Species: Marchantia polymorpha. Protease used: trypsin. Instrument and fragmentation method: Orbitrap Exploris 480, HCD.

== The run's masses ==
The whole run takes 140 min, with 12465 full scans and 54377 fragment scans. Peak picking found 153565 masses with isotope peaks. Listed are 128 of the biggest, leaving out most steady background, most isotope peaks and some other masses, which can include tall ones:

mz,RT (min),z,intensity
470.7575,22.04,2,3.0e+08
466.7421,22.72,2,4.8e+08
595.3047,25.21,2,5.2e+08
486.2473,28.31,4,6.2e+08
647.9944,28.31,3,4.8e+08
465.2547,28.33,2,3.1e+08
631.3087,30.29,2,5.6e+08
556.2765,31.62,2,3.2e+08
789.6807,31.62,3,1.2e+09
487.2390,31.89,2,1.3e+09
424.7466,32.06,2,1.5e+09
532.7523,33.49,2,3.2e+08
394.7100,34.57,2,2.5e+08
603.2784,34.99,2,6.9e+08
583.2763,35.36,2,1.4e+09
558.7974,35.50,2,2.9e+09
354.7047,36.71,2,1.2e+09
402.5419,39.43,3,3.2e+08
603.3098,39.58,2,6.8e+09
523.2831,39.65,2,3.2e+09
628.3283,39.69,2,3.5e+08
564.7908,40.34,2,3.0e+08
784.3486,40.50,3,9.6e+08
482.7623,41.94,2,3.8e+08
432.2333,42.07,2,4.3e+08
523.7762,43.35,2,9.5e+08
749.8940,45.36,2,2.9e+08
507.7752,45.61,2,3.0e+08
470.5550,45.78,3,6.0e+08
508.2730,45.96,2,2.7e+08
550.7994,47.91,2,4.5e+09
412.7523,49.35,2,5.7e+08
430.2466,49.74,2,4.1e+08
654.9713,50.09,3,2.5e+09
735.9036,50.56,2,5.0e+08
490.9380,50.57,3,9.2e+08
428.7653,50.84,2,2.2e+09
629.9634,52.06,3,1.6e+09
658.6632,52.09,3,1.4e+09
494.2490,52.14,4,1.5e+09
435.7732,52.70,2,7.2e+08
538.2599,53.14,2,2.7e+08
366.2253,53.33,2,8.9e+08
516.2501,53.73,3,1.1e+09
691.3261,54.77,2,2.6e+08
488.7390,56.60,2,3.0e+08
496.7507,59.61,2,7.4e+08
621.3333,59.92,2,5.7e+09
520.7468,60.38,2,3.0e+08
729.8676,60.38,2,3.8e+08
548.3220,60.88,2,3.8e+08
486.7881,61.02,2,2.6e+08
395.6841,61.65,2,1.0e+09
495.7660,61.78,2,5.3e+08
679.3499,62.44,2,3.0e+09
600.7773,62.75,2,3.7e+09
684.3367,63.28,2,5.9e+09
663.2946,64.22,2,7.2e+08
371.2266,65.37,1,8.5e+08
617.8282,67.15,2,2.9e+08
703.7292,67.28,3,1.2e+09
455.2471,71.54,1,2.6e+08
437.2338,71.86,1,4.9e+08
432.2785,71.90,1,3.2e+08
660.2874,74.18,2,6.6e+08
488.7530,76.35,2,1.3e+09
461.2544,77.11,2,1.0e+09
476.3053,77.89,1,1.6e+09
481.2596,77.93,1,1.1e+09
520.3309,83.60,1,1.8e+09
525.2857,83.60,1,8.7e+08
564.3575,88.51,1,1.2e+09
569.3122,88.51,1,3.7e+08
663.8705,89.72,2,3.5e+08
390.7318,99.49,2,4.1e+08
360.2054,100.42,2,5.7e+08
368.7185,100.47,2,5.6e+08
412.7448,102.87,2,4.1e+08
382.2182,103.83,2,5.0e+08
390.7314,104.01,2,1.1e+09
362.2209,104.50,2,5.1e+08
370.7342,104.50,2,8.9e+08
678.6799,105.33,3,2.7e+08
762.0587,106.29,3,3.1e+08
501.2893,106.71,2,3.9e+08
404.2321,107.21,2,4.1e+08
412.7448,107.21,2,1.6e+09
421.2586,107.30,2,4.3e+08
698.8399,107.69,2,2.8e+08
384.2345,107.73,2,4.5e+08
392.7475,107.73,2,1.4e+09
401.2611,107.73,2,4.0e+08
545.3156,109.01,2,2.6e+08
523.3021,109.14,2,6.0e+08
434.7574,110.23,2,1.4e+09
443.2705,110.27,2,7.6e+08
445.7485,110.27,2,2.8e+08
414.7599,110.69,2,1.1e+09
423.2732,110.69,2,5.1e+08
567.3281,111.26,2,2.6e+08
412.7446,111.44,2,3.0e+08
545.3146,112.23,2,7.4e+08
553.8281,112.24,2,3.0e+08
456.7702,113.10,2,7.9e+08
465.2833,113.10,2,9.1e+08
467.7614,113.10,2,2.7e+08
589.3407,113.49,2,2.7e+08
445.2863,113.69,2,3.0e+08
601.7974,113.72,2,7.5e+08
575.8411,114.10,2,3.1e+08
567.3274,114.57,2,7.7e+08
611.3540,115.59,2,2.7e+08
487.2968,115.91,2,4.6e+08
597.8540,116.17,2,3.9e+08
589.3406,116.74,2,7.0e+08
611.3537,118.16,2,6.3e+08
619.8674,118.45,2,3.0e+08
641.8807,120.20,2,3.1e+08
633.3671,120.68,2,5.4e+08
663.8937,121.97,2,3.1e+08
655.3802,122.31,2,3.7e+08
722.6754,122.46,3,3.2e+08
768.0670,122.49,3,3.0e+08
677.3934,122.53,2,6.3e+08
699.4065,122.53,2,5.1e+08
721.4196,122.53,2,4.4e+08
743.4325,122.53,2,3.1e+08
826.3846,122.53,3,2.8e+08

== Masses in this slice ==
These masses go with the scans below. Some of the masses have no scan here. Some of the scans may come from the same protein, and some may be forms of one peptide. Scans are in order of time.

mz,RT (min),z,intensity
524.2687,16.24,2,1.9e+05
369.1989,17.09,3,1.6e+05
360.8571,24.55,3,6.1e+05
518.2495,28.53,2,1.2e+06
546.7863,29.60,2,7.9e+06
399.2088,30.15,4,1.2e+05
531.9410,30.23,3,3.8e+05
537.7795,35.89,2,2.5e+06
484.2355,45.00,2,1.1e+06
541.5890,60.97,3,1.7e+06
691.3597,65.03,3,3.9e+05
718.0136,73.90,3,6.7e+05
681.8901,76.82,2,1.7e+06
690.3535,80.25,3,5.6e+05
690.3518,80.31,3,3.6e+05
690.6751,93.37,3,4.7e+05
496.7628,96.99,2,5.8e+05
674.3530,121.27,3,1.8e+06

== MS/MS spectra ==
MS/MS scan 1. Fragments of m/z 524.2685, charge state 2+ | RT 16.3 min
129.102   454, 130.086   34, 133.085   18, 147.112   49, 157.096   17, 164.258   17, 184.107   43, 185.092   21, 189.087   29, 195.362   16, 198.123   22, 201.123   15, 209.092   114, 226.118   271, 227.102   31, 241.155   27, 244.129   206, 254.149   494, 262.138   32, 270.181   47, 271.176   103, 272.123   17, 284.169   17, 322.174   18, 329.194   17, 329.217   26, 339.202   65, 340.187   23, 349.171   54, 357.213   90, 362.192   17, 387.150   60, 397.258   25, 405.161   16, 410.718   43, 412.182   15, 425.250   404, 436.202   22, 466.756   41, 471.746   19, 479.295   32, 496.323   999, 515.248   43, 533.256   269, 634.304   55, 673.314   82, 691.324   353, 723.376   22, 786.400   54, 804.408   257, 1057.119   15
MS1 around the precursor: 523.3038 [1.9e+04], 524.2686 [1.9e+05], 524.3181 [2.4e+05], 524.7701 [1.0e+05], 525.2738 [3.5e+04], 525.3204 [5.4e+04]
Hits:
- DKIGTPSSDK - 99%
From: NPH3 domain-containing protein (Mp_5g17270, A0AAF6BJA3)
Interpreted peaks:
m/z 147.11: y1
m/z 262.14: y2
m/z 349.17: y3
m/z 436.20: y4
m/z 533.26: y5
m/z 634.30: y6
m/z 691.32: y7
m/z 804.41: y8
m/z 466.76: y9²⁺
m/z 244.13: b2
m/z 357.21: b3
m/z 786.40: b8
m/z 129.10: y1-H2O
m/z 130.09: y1-NH3
m/z 515.25: y5-H2O
m/z 673.31: y7-H2O
m/z 226.12: b2-H2O
m/z 227.10: b2-NH3
m/z 339.20: b3-H2O
m/z 340.19: b3-NH3
m/z 329.22: a3
m/z 272.12: int(PSS)
m/z 387.15: int(PSSD)

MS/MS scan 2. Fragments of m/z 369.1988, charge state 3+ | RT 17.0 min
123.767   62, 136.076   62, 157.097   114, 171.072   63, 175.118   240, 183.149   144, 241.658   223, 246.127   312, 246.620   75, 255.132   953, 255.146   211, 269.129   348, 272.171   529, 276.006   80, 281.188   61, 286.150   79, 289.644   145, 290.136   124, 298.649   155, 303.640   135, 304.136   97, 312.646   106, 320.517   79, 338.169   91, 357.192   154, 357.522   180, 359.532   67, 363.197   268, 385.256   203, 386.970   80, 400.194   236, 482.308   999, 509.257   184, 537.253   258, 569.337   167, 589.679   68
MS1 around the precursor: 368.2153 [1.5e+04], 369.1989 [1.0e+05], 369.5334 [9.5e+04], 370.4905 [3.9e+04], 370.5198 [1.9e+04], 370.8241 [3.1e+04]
Hits:
- ERNHSPLPR - 99%
From: Uncharacterized protein (Mp_6g00580, A0AAF6BM42)
Interpreted peaks:
m/z 175.12: y1
m/z 272.17: y2
m/z 385.26: y3
m/z 482.31: y4
m/z 241.66: y4²⁺
m/z 569.34: y5
m/z 286.15: b2
m/z 400.19: b3
m/z 537.25: b4
m/z 269.13: b4²⁺
m/z 312.65: b5²⁺
m/z 255.15: y2-NH3
m/z 303.64: b5-H2O²⁺
m/z 304.14: b5-NH3²⁺
m/z 509.26: a4
m/z 363.20: precursor-H2O³⁺

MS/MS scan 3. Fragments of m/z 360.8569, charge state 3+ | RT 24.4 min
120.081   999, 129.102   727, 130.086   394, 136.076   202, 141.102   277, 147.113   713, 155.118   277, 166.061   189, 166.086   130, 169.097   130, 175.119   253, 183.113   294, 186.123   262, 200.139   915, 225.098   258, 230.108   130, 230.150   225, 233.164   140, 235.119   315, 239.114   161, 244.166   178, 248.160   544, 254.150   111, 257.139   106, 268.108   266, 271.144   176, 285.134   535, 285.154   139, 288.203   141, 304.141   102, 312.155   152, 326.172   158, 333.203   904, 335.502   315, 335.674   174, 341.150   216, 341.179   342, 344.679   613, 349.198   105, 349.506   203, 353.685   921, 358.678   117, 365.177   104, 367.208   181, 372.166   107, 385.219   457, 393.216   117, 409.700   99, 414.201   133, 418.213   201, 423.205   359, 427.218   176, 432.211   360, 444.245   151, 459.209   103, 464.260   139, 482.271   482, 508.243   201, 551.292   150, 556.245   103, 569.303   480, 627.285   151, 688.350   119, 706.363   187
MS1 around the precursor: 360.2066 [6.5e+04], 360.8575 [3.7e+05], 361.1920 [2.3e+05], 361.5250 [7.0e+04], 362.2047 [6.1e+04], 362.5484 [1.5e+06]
Hits:
- NLFHSPHTK - 99%
From: Uncharacterized protein (Mp_6g00580, A0AAF6BM42)
Interpreted peaks:
m/z 147.11: y1
m/z 248.16: y2
m/z 385.22: y3
m/z 482.27: y4
m/z 569.30: y5
m/z 285.15: y5²⁺
m/z 706.36: y6
m/z 353.69: y6²⁺
m/z 427.22: y7²⁺
m/z 129.10: y1-H2O
m/z 130.09: y1-NH3
m/z 230.15: y2-H2O
m/z 367.21: y3-H2O
m/z 464.26: y4-H2O
m/z 551.29: y5-H2O
m/z 688.35: y6-H2O
m/z 344.68: y6-H2O²⁺
m/z 418.21: y7-H2O²⁺
m/z 200.14: a2
m/z 225.10: int(HS)
m/z 235.12: int(PH)
m/z 239.11: int(HT)
m/z 257.14: int(FH-CO)
m/z 285.13: int(FH)
m/z 372.17: int(FHS)
m/z 459.21: int(HSPH)
m/z 120.08: imm(F)

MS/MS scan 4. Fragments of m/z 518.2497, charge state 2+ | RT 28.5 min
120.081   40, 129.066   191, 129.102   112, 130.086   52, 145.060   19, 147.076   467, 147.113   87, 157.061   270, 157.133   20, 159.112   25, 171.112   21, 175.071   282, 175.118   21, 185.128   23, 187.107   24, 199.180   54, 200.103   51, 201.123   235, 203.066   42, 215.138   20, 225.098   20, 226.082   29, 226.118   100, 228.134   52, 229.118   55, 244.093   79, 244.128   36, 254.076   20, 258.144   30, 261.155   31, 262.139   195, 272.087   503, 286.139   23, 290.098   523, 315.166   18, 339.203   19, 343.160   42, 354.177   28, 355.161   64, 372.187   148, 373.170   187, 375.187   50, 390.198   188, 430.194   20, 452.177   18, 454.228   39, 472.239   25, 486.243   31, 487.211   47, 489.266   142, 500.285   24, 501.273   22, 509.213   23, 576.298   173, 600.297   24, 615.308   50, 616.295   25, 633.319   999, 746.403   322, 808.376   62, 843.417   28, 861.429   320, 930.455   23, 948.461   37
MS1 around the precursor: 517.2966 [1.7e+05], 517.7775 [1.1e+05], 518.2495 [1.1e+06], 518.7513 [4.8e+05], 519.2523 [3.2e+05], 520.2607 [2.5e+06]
Hits:
- SSDLGSVQDK - 99%
From: NPH3 domain-containing protein (Mp_5g17270, A0AAF6BJA3)
Interpreted peaks:
m/z 147.11: y1
m/z 262.14: y2
m/z 390.20: y3
m/z 489.27: y4
m/z 576.30: y5
m/z 633.32: y6
m/z 746.40: y7
m/z 861.43: y8
m/z 948.46: y9
m/z 175.07: b2
m/z 290.10: b3
m/z 129.10: y1-H2O
m/z 130.09: y1-NH3
m/z 244.13: y2-H2O
m/z 372.19: y3-H2O
m/z 373.17: y3-NH3
m/z 472.24: y4-NH3
m/z 615.31: y6-H2O
m/z 616.30: y6-NH3
m/z 843.42: y8-H2O
m/z 930.46: y9-H2O
m/z 157.06: b2-H2O
m/z 272.09: b3-H2O
m/z 147.08: a2
m/z 145.06: int(GS)
m/z 159.11: int(SV-CO)
m/z 171.11: int(LG)
m/z 187.11: int(SV)
m/z 201.12: int(DL-CO)
m/z 203.07: int(SD)
m/z 228.13: int(VQ)
m/z 229.12: int(DL)
m/z 244.09: int(QD)
m/z 258.14: int(LGS)
m/z 286.14: int(DLG)
m/z 315.17: int(SVQ)
m/z 343.16: int(VQD)
m/z 430.19: int(SVQD)

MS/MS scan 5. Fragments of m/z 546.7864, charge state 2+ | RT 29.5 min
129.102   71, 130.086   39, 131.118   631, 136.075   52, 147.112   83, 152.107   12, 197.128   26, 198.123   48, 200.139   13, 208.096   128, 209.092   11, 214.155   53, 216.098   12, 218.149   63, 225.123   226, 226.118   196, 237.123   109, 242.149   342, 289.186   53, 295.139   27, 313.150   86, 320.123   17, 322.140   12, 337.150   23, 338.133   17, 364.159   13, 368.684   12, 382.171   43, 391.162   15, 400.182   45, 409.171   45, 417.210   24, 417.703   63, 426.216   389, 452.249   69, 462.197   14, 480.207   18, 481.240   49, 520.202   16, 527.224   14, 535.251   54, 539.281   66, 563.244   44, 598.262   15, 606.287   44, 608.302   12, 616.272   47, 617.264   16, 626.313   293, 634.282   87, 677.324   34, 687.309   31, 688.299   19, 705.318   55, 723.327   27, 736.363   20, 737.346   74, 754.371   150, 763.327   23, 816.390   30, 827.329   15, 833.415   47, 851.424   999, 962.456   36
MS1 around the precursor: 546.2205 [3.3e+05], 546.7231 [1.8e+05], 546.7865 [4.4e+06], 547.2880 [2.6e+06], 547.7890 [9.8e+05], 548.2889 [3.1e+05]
Hits:
- LQPQSSYAAK - 99%
From: NPH3 domain-containing protein (Mp_5g17270, A0AAF6BJA3)
Interpreted peaks:
m/z 147.11: y1
m/z 218.15: y2
m/z 289.19: y3
m/z 452.25: y4
m/z 539.28: y5
m/z 626.31: y6
m/z 754.37: y7
m/z 851.42: y8
m/z 426.22: y8²⁺
m/z 242.15: b2
m/z 129.10: y1-H2O
m/z 130.09: y1-NH3
m/z 200.14: y2-H2O
m/z 608.30: y6-H2O
m/z 736.36: y7-H2O
m/z 737.35: y7-NH3
m/z 368.68: y7-H2O²⁺
m/z 833.42: y8-H2O
m/z 417.21: y8-H2O²⁺
m/z 417.70: y8-NH3²⁺
m/z 962.46: y9-NH3
m/z 481.24: y9-H2O²⁺
m/z 225.12: b2-NH3
m/z 214.16: a2
m/z 198.12: int(QP-CO)
m/z 216.10: int(QS)
m/z 226.12: int(QP)
m/z 295.14: int(PQS-H2O)
m/z 313.15: int(PQS)
m/z 320.12: int(SSY-H2O)
m/z 322.14: int(SYA)
m/z 338.13: int(SSY)
m/z 400.18: int(PQSS)
m/z 409.17: int(SSYA)
m/z 563.24: int(PQSSY)
m/z 634.28: int(PQSSYA)
m/z 136.08: imm(Y)

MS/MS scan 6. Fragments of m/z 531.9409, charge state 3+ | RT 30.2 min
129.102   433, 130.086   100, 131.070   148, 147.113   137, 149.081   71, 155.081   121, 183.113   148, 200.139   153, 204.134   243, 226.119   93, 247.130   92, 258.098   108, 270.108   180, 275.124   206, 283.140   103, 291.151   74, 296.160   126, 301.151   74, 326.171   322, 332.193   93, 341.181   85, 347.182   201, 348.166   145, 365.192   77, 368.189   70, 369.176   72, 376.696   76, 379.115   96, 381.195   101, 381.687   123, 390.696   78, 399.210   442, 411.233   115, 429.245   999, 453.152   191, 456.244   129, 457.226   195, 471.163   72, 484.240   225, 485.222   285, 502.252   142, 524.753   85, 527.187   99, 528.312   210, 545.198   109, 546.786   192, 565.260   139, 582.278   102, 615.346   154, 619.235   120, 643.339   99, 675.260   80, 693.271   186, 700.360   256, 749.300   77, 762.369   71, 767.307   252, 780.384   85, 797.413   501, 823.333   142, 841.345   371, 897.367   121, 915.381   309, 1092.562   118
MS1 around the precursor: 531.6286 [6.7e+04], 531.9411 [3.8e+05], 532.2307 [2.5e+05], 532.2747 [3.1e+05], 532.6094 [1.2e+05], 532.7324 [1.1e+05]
Hits:
- QVHHPPTPGDVPGAGK - 99%
From: NPH3 domain-containing protein (Mp_5g17270, A0AAF6BJA3)
Interpreted peaks:
m/z 147.11: y1
m/z 204.13: y2
m/z 332.19: y4
m/z 429.25: y5
m/z 528.31: y6
m/z 643.34: y7
m/z 700.36: y8
m/z 1092.56: y12
m/z 546.79: y12²⁺
m/z 365.19: b3
m/z 502.25: b4
m/z 399.21: b7²⁺
m/z 129.10: y1-H2O
m/z 130.09: y1-NH3
m/z 347.18: b3-H2O
m/z 348.17: b3-NH3
m/z 484.24: b4-H2O
m/z 485.22: b4-NH3
m/z 582.28: b5-NH3
m/z 291.15: b5-H2O²⁺
m/z 780.38: b7-NH3
m/z 390.70: b7-NH3²⁺
m/z 524.75: b10-H2O²⁺
m/z 200.14: a2
m/z 797.41: precursor²⁺
m/z 155.08: int(PG)
m/z 226.12: int(PGA)
m/z 247.13: int(HH-CO)
m/z 270.11: int(PGD)
m/z 275.12: int(HH)
m/z 283.14: int(PGAG)
m/z 296.16: int(PPT)
m/z 369.18: int(PGDV)
m/z 565.26: int(PPTPGD)

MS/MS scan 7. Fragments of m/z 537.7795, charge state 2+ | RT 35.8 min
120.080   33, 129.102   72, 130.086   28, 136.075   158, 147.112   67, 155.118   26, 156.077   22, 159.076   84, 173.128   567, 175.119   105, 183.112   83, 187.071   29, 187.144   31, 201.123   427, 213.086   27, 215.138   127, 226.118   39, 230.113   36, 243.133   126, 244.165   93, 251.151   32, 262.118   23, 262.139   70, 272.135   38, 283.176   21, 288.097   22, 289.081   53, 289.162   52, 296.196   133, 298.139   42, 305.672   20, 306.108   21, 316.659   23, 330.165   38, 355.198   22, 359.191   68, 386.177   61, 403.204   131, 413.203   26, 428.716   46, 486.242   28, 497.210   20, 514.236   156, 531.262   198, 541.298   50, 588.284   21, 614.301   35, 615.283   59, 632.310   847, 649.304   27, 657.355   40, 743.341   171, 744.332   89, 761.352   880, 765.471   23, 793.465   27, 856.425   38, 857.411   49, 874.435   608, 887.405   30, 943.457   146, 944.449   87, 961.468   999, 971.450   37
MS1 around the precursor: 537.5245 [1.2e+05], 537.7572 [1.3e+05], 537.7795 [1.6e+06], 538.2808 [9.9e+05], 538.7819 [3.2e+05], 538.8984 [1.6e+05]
Hits:
- ISLETQNNR - 99%
From: Uncharacterized protein (Mp_6g00580, A0AAF6BM42)
Interpreted peaks:
m/z 175.12: y1
m/z 289.16: y2
m/z 403.20: y3
m/z 531.26: y4
m/z 632.31: y5
m/z 316.66: y5²⁺
m/z 761.35: y6
m/z 874.44: y7
m/z 961.47: y8
m/z 201.12: b2
m/z 272.14: y2-NH3
m/z 386.18: y3-NH3
m/z 514.24: y4-NH3
m/z 614.30: y5-H2O
m/z 615.28: y5-NH3
m/z 743.34: y6-H2O
m/z 744.33: y6-NH3
m/z 856.43: y7-H2O
m/z 857.41: y7-NH3
m/z 428.72: y7-H2O²⁺
m/z 943.46: y8-H2O
m/z 944.45: y8-NH3
m/z 183.11: b2-H2O
m/z 296.20: b3-H2O
m/z 173.13: a2
m/z 215.14: int(LE-CO)
m/z 230.11: int(TQ)
m/z 243.13: int(LE)
m/z 330.17: int(SLE)

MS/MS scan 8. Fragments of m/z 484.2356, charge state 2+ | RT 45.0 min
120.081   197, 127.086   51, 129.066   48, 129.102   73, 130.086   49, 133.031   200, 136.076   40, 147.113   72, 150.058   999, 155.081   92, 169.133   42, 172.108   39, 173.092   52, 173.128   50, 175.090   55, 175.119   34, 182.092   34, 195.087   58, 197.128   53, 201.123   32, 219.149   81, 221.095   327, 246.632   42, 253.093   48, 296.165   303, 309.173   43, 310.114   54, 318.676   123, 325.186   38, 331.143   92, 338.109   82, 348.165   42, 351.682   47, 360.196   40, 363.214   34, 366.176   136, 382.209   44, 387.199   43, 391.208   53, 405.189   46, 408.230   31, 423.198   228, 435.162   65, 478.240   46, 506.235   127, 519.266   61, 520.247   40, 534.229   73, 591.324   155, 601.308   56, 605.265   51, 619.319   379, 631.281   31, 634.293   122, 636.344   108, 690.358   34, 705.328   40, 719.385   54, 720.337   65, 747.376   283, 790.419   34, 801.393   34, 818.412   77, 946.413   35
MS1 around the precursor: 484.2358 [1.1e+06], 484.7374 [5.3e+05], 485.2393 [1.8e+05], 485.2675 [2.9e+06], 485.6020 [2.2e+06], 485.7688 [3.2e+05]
Hits:
- IDHGPVQAM - 99%
From: NPH3 domain-containing protein (Mp_5g17270, A0AAF6BJA3)
Interpreted peaks:
m/z 150.06: y1
m/z 221.10: y2
m/z 366.18: b3
m/z 423.20: b4
m/z 520.25: b5
m/z 619.32: b6
m/z 747.38: b7
m/z 818.41: b8
m/z 331.14: y3-H2O
m/z 348.17: b3-H2O
m/z 405.19: b4-H2O
m/z 601.31: b6-H2O
m/z 801.39: b8-NH3
m/z 201.12: a2
m/z 591.32: a6
m/z 719.39: a7
m/z 790.42: a8
m/z 127.09: int(GP-CO)
m/z 155.08: int(GP)
m/z 169.13: int(PV-CO)
m/z 195.09: int(HG)
m/z 197.13: int(PV)
m/z 253.09: int(DH)
m/z 310.11: int(DHG)
m/z 325.19: int(PVQ)
m/z 382.21: int(GPVQ)
m/z 391.21: int(HGPV)

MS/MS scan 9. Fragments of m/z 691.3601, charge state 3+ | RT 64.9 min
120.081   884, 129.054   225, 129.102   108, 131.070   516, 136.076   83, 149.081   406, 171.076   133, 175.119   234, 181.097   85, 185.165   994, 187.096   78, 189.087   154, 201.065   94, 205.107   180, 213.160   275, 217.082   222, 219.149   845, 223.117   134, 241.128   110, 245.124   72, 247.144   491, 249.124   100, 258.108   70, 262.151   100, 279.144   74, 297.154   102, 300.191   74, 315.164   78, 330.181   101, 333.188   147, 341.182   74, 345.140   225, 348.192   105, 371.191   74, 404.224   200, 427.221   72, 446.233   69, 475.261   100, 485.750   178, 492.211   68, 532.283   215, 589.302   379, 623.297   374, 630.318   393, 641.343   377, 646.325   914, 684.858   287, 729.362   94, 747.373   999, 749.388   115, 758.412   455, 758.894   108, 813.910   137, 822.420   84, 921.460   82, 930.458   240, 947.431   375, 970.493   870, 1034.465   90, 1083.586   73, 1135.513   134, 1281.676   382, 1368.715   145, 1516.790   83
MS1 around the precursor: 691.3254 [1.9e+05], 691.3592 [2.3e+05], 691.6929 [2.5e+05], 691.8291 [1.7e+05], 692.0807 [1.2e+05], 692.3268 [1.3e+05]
Hits:
- LVSEQFSPTLPDKPSPSSR - 99%
From: Uncharacterized protein (Mp_6g00580, A0AAF6BM42)
Interpreted peaks:
m/z 175.12: y1
m/z 262.15: y2
m/z 446.23: y4
m/z 630.32: y6
m/z 758.41: y7
m/z 970.49: y9
m/z 485.75: y9²⁺
m/z 1083.59: y10
m/z 1281.68: y12
m/z 641.34: y12²⁺
m/z 1368.72: y13
m/z 684.86: y13²⁺
m/z 822.42: y15²⁺
m/z 930.46: y17²⁺
m/z 213.16: b2
m/z 300.19: b3
m/z 245.12: y2-NH3
m/z 749.39: y14-H2O²⁺
m/z 921.46: y17-H2O²⁺
m/z 185.17: a2
m/z 189.09: int(SE-CO)
m/z 217.08: int(SE)
m/z 258.11: int(EQ)
m/z 341.18: int(PDK)
m/z 345.14: int(SEQ)
m/z 427.22: int(TLPD)
m/z 492.21: int(SEQF)
m/z 120.08: imm(F)

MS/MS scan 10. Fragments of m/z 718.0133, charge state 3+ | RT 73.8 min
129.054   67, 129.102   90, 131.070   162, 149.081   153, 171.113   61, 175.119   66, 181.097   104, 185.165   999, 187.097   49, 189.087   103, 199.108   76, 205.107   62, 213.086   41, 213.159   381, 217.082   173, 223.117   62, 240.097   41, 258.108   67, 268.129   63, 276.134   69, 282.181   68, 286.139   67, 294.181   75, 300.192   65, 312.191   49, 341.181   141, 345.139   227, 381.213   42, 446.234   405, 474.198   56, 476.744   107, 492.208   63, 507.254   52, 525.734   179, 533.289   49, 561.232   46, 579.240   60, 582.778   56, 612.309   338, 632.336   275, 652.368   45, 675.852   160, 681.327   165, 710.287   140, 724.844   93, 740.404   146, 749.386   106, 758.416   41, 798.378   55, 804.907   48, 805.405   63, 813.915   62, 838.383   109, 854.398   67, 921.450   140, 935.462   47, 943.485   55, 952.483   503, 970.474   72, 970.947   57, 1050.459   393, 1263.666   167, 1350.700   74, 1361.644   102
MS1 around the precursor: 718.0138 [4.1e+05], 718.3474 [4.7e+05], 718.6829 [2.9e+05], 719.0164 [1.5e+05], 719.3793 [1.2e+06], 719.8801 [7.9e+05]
Against scan 9, this peptide measures about 79.96 Da heavier. Recurring here: that scan's b2, b3, y1 and y4. Shifted by that mass, divided by the ion's charge: that scan's y6 to 710.29, y7 to 838.38, y9 to 1050.46, y9²⁺ to 525.73, y12 to 1361.64.
Hits:
- LVSEQFSPTLPDKPS(+79.97)PSSR - 95%
From: Uncharacterized protein (Mp_6g00580, A0AAF6BM42)
Interpreted peaks:
m/z 175.12: y1
m/z 446.23: y4
m/z 710.29: y6
m/z 838.38: y7
m/z 1050.46: y9
m/z 525.73: y9²⁺
m/z 1361.64: y12
m/z 681.33: y12²⁺
m/z 724.84: y13²⁺
m/z 798.38: y14²⁺
m/z 213.16: b2
m/z 300.19: b3
m/z 612.31: y6-H3PO4
m/z 740.40: y7-H3PO4
m/z 952.48: y9-H3PO4
m/z 476.74: y9-H3PO4²⁺
m/z 533.29: y10-H3PO4²⁺
m/z 1263.67: y12-H3PO4
m/z 632.34: y12-H3PO4²⁺
m/z 1350.70: y13-H3PO4
m/z 675.85: y13-H3PO4²⁺
m/z 749.39: y14-H3PO4²⁺
m/z 921.45: y17-H3PO4²⁺
m/z 282.18: b3-H2O
m/z 185.17: a2
m/z 171.11: int(PT-CO)
m/z 181.10: int(PT-H2O)
m/z 189.09: int(SE-CO)
m/z 199.11: int(PT)
m/z 213.09: int(PD)
m/z 217.08: int(SE)
m/z 240.10: int(EQ-H2O)
m/z 258.11: int(EQ)
m/z 268.13: int(SPT-H2O)
m/z 276.13: int(QF)
m/z 286.14: int(SPT)
m/z 294.18: int(PTL-H2O)
m/z 312.19: int(PTL)
m/z 341.18: int(PDK)
m/z 345.14: int(SEQ)
m/z 492.21: int(SEQF)
m/z 652.37: int(PTLPDK)

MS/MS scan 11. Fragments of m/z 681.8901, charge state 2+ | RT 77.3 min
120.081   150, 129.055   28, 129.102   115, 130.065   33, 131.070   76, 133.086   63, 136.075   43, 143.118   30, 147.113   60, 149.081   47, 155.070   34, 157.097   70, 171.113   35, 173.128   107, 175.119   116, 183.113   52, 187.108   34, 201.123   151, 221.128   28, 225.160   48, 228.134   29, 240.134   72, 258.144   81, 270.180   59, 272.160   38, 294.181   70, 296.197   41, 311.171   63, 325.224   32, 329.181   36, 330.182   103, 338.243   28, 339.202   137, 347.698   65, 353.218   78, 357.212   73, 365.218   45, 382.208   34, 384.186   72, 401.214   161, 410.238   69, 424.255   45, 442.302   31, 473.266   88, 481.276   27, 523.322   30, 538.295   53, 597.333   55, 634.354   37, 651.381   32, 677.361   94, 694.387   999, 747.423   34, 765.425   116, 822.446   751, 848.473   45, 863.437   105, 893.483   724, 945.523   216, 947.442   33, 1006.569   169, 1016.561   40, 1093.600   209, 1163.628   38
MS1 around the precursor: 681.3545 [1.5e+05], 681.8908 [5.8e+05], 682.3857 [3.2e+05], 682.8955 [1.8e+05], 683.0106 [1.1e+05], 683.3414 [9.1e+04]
Hits:
- VGLSLAGAPPVPER - 99%
From: Uncharacterized protein (Mp_6g00580, A0AAF6BM42)
Interpreted peaks:
m/z 175.12: y1
m/z 401.21: y3
m/z 597.33: y5
m/z 694.39: y6
m/z 765.43: y7
m/z 822.45: y8
m/z 893.48: y9
m/z 1006.57: y10
m/z 1093.60: y11
m/z 157.10: b2
m/z 270.18: b3
m/z 357.21: b4
m/z 384.19: y3-NH3
m/z 677.36: y6-NH3
m/z 538.30: y11-H2O²⁺
m/z 339.20: b4-H2O
m/z 523.32: b6-H2O
m/z 651.38: b8-H2O
m/z 129.10: a2
m/z 143.12: int(GL-CO)
m/z 171.11: int(GL)
m/z 173.13: int(LS-CO)
m/z 183.11: int(LS-H2O)
m/z 201.12: int(LS)
m/z 240.13: int(GLS-H2O)
m/z 258.14: int(GLS)
m/z 272.16: int(SLA)
m/z 294.18: int(PPV)
m/z 329.18: int(SLAG)
m/z 365.22: int(APPV)

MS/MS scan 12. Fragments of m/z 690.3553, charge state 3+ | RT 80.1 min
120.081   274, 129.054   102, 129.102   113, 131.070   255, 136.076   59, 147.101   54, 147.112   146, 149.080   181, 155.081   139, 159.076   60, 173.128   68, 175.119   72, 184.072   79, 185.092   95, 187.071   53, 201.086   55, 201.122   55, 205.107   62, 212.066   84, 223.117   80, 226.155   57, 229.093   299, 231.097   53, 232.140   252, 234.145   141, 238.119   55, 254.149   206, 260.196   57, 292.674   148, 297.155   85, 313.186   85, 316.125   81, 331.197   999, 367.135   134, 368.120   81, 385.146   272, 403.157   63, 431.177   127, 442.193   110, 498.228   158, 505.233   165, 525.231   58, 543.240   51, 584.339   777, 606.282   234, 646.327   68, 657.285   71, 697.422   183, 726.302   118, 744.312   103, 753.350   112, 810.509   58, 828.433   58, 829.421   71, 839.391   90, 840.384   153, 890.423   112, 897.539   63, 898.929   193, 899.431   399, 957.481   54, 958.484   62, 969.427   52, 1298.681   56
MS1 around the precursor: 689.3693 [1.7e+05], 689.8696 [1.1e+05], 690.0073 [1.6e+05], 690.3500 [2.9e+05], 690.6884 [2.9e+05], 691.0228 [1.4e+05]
Hits:
- NNSSIPSAGETNSLLPGVPSK - 99%
From: Uncharacterized protein (Mp_6g00580, A0AAF6BM42)
Interpreted peaks:
m/z 147.11: y1
m/z 234.15: y2
m/z 331.20: y3
m/z 584.34: y6
m/z 292.67: y6²⁺
m/z 697.42: y7
m/z 810.51: y8
m/z 897.54: y9
m/z 1298.68: y13
m/z 229.09: b2
m/z 316.13: b3
m/z 403.16: b4
m/z 129.10: y1-H2O
m/z 313.19: y3-H2O
m/z 212.07: b2-NH3
m/z 385.15: b4-H2O
m/z 498.23: b5-H2O
m/z 753.35: b8-H2O
m/z 155.08: int(PG)
m/z 173.13: int(SI-CO)
m/z 185.09: int(PS)
m/z 187.07: int(GE)
m/z 201.12: int(SI)
m/z 231.10: int(ET)
m/z 254.15: int(PGV)
m/z 442.19: int(PSAGE)
m/z 543.24: int(PSAGET)
Probably co-isolated: ASLPTRPTGFAESFTSADGR (3+), giving b2 159.08, y1 175.12, y2 232.14, y5 505.23, y6 606.28, y8 840.38, y9 969.43

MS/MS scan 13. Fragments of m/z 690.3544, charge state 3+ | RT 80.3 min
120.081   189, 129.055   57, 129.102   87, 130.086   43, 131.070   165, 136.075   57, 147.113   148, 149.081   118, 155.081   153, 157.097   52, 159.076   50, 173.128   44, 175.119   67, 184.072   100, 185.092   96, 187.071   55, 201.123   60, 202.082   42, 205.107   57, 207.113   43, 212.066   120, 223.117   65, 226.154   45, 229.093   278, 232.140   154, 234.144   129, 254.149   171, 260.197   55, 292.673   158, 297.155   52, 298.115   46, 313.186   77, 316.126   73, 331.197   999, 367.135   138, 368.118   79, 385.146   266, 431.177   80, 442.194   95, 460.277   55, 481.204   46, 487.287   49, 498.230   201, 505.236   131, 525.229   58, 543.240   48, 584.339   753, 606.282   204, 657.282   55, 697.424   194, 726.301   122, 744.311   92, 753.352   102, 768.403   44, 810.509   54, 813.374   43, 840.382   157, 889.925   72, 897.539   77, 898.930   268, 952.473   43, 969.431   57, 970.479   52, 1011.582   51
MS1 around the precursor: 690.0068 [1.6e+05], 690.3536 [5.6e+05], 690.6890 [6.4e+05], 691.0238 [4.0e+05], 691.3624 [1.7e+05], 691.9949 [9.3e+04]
Same precursor as scan 12 and at about the same time. The peaks in common include scan 12's y1, y2, y3, y6, y6²⁺, y7, y8 and y9.
Hits:
- NNSSIPSAGETNSLLPGVPSK - 99%
From: Uncharacterized protein (Mp_6g00580, A0AAF6BM42)
Interpreted peaks:
m/z 147.11: y1
m/z 234.14: y2
m/z 331.20: y3
m/z 487.29: y5
m/z 584.34: y6
m/z 292.67: y6²⁺
m/z 697.42: y7
m/z 810.51: y8
m/z 897.54: y9
m/z 1011.58: y10
m/z 229.09: b2
m/z 316.13: b3
m/z 129.10: y1-H2O
m/z 130.09: y1-NH3
m/z 313.19: y3-H2O
m/z 157.10: y3-H2O²⁺
m/z 768.40: y16-H2O²⁺
m/z 212.07: b2-NH3
m/z 298.12: b3-H2O
m/z 385.15: b4-H2O
m/z 498.23: b5-H2O
m/z 753.35: b8-H2O
m/z 155.08: int(PG)
m/z 173.13: int(SI-CO)
m/z 184.07: int(NS-H2O)
m/z 185.09: int(PS)
m/z 187.07: int(GE)
m/z 201.12: int(SI)
m/z 202.08: int(NS)
m/z 254.15: int(PGV)
m/z 442.19: int(PSAGE)
m/z 543.24: int(PSAGET)
Probably co-isolated: ASLPTRPTGFAESFTSADGR (3+), giving b2 159.08, y1 175.12, y2 232.14, y5 505.24, y6 606.28, y8 840.38, y9 969.43

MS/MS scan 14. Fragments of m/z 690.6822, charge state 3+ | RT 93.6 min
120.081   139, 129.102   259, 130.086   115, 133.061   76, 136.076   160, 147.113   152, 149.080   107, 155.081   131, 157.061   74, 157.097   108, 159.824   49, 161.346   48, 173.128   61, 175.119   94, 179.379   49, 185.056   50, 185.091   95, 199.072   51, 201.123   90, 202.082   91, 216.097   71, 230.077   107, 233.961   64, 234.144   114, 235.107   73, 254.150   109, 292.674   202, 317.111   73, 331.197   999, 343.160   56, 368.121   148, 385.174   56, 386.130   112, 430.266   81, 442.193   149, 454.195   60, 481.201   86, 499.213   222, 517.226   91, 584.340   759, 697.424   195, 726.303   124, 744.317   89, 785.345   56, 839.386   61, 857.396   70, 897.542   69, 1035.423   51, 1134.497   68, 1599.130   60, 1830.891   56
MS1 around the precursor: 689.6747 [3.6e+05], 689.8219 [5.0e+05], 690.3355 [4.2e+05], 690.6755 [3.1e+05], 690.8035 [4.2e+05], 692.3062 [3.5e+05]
Relative to scan 12, the neutral mass is about 0.98 Da heavier. Shared peaks include scan 12's y1, y2, y3, y6, y6²⁺, y7 and y9. Moved by the same mass: that scan's b2 to 230.08, b3 to 317.11.
Hits:
- N(+0.98)NSSIPSAGETNSLLPGVPSK - 65%
- NN(+0.98)SSIPSAGETNSLLPGVPSK - 35%
Positional isomers that this scan does not fully resolve.
From: Uncharacterized protein (Mp_6g00580, A0AAF6BM42)
Interpreted peaks, assuming the first:
m/z 147.11: y1
m/z 234.14: y2
m/z 331.20: y3
m/z 430.27: y4
m/z 584.34: y6
m/z 292.67: y6²⁺
m/z 697.42: y7
m/z 897.54: y9
m/z 230.08: b2
m/z 317.11: b3
m/z 517.23: b5
m/z 129.10: y1-H2O
m/z 130.09: y1-NH3
m/z 157.10: y3-H2O²⁺
m/z 386.13: b4-H2O
m/z 499.21: b5-H2O
m/z 202.08: a2
m/z 155.08: int(PG)
m/z 173.13: int(SI-CO)
m/z 185.09: int(PS)
m/z 201.12: int(SI)
m/z 216.10: int(TN)
m/z 254.15: int(PGV)
m/z 442.19: int(PSAGE)

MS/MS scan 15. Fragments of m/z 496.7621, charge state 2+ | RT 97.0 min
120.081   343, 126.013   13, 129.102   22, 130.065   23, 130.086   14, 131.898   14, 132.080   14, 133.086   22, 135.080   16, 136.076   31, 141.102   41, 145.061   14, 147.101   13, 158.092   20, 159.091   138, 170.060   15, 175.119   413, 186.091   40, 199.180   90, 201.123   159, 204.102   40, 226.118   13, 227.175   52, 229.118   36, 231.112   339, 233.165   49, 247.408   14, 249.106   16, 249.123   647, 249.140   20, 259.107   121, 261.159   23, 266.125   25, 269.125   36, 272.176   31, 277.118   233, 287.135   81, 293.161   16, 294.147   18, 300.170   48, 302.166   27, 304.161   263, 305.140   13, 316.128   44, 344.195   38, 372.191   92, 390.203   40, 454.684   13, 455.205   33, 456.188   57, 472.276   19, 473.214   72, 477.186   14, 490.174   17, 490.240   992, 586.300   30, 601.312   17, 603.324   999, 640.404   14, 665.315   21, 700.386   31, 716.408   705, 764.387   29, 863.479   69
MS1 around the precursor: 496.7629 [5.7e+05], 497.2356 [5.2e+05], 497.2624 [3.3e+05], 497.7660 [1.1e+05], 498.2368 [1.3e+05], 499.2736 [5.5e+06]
Hits:
- EFLLWER - 99%
From: Uncharacterized protein (Mp_6g00580, A0AAF6BM42)
Interpreted peaks:
m/z 175.12: y1
m/z 304.16: y2
m/z 490.24: y3
m/z 603.32: y4
m/z 302.17: y4²⁺
m/z 716.41: y5
m/z 863.48: y6
m/z 277.12: b2
m/z 390.20: b3
m/z 158.09: y1-NH3
m/z 287.14: y2-NH3
m/z 473.21: y3-NH3
m/z 586.30: y4-NH3
m/z 293.16: y4-H2O²⁺
m/z 259.11: b2-H2O
m/z 372.19: b3-H2O
m/z 249.12: a2
m/z 199.18: int(LL-CO)
m/z 227.18: int(LL)
m/z 233.17: int(FL-CO)
m/z 261.16: int(FL)
m/z 272.18: int(LW-CO)
m/z 300.17: int(LW)
m/z 316.13: int(WE)
m/z 120.08: imm(F)
m/z 159.09: imm(W)

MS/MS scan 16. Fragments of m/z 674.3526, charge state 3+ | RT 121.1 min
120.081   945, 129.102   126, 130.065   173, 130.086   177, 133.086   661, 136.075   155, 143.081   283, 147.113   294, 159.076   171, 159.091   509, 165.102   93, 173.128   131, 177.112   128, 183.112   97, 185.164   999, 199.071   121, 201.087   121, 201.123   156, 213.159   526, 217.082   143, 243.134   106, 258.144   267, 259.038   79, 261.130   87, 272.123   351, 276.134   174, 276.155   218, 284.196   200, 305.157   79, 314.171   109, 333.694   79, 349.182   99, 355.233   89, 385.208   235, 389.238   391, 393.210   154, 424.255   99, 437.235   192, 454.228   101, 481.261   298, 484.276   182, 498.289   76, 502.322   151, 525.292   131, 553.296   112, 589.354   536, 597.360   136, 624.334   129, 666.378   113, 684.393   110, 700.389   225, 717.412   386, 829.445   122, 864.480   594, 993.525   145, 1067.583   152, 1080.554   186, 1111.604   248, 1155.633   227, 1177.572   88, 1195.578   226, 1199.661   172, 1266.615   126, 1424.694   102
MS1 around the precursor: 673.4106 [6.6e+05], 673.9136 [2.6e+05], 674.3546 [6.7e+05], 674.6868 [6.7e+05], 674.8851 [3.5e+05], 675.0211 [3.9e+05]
Hits:
- LVAAELSAADSEFQSILEK - 99%
From: Uncharacterized protein (Mp_6g00580, A0AAF6BM42)
Interpreted peaks:
m/z 147.11: y1
m/z 276.16: y2
m/z 389.24: y3
m/z 502.32: y4
m/z 589.35: y5
m/z 717.41: y6
m/z 864.48: y7
m/z 993.53: y8
m/z 1080.55: y9
m/z 1195.58: y10
m/z 1266.62: y11
m/z 1424.69: y13
m/z 213.16: b2
m/z 284.20: b3
m/z 355.23: b4
m/z 484.28: b5
m/z 597.36: b6
m/z 684.39: b7
m/z 129.10: y1-H2O
m/z 130.09: y1-NH3
m/z 258.14: y2-H2O
m/z 700.39: y6-NH3
m/z 1177.57: y10-H2O
m/z 666.38: b7-H2O
m/z 185.16: a2
m/z 143.08: int(AA)
m/z 159.08: int(SA)
m/z 173.13: int(LS-CO)
m/z 183.11: int(LS-H2O)
m/z 199.07: int(SE-H2O)
m/z 201.09: int(AE)
m/z 201.12: int(LS)
m/z 217.08: int(SE)
m/z 243.13: int(EL)
m/z 272.12: int(AAE)
m/z 276.13: int(FQ)
m/z 314.17: int(AEL)
m/z 385.21: int(AAEL)
m/z 120.08: imm(F)

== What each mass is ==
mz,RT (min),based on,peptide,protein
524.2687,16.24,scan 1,DKIGTPSSDK,NPH3 domain-containing protein (A0AAF6BJA3)
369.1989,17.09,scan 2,ERNHSPLPR,Uncharacterized protein (A0AAF6BM42)
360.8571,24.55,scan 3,NLFHSPHTK,Uncharacterized protein (A0AAF6BM42)
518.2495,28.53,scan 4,SSDLGSVQDK,NPH3 domain-containing protein (A0AAF6BJA3)
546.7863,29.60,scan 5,LQPQSSYAAK,NPH3 domain-containing protein (A0AAF6BJA3)
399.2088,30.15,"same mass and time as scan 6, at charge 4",QVHHPPTPGDVPGAGK,NPH3 domain-containing protein (A0AAF6BJA3)
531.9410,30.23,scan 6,QVHHPPTPGDVPGAGK,NPH3 domain-containing protein (A0AAF6BJA3)
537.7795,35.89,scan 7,ISLETQNNR,Uncharacterized protein (A0AAF6BM42)
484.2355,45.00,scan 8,IDHGPVQAM,NPH3 domain-containing protein (A0AAF6BJA3)
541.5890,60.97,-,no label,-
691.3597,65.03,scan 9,LVSEQFSPTLPDKPSPSSR,Uncharacterized protein (A0AAF6BM42)
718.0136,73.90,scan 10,LVSEQFSPTLPDKPS(+79.97)PSSR,Uncharacterized protein (A0AAF6BM42)
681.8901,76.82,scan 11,VGLSLAGAPPVPER,Uncharacterized protein (A0AAF6BM42)
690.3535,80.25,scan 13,NNSSIPSAGETNSLLPGVPSK,Uncharacterized protein (A0AAF6BM42)
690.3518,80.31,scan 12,NNSSIPSAGETNSLLPGVPSK,Uncharacterized protein (A0AAF6BM42)
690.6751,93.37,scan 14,N(+0.98)NSSIPSAGETNSLLPGVPSK (site uncertain),Uncharacterized protein (A0AAF6BM42)
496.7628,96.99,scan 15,EFLLWER,Uncharacterized protein (A0AAF6BM42)
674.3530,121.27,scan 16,LVAAELSAADSEFQSILEK,Uncharacterized protein (A0AAF6BM42)

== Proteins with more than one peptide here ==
- Scans 1, 4, 5, 6 and 8: 5 peptides of NPH3 domain-containing protein (Mp_5g17270, A0AAF6BJA3). These scans cover residues 3-27, 351-360 and 464-483 of its 1016 residues.
- Scans 2, 3, 7, 9, 10, 11, 12, 13, 14, 15 and 16: 8 peptides of Uncharacterized protein (Mp_6g00580, A0AAF6BM42). These scans cover residues 1057-1075, 1169-1189, 1216-1222, 1315-1323, 1344-1362, 1373-1386, 1414-1422 and 1426-1434 of its 1455 residues.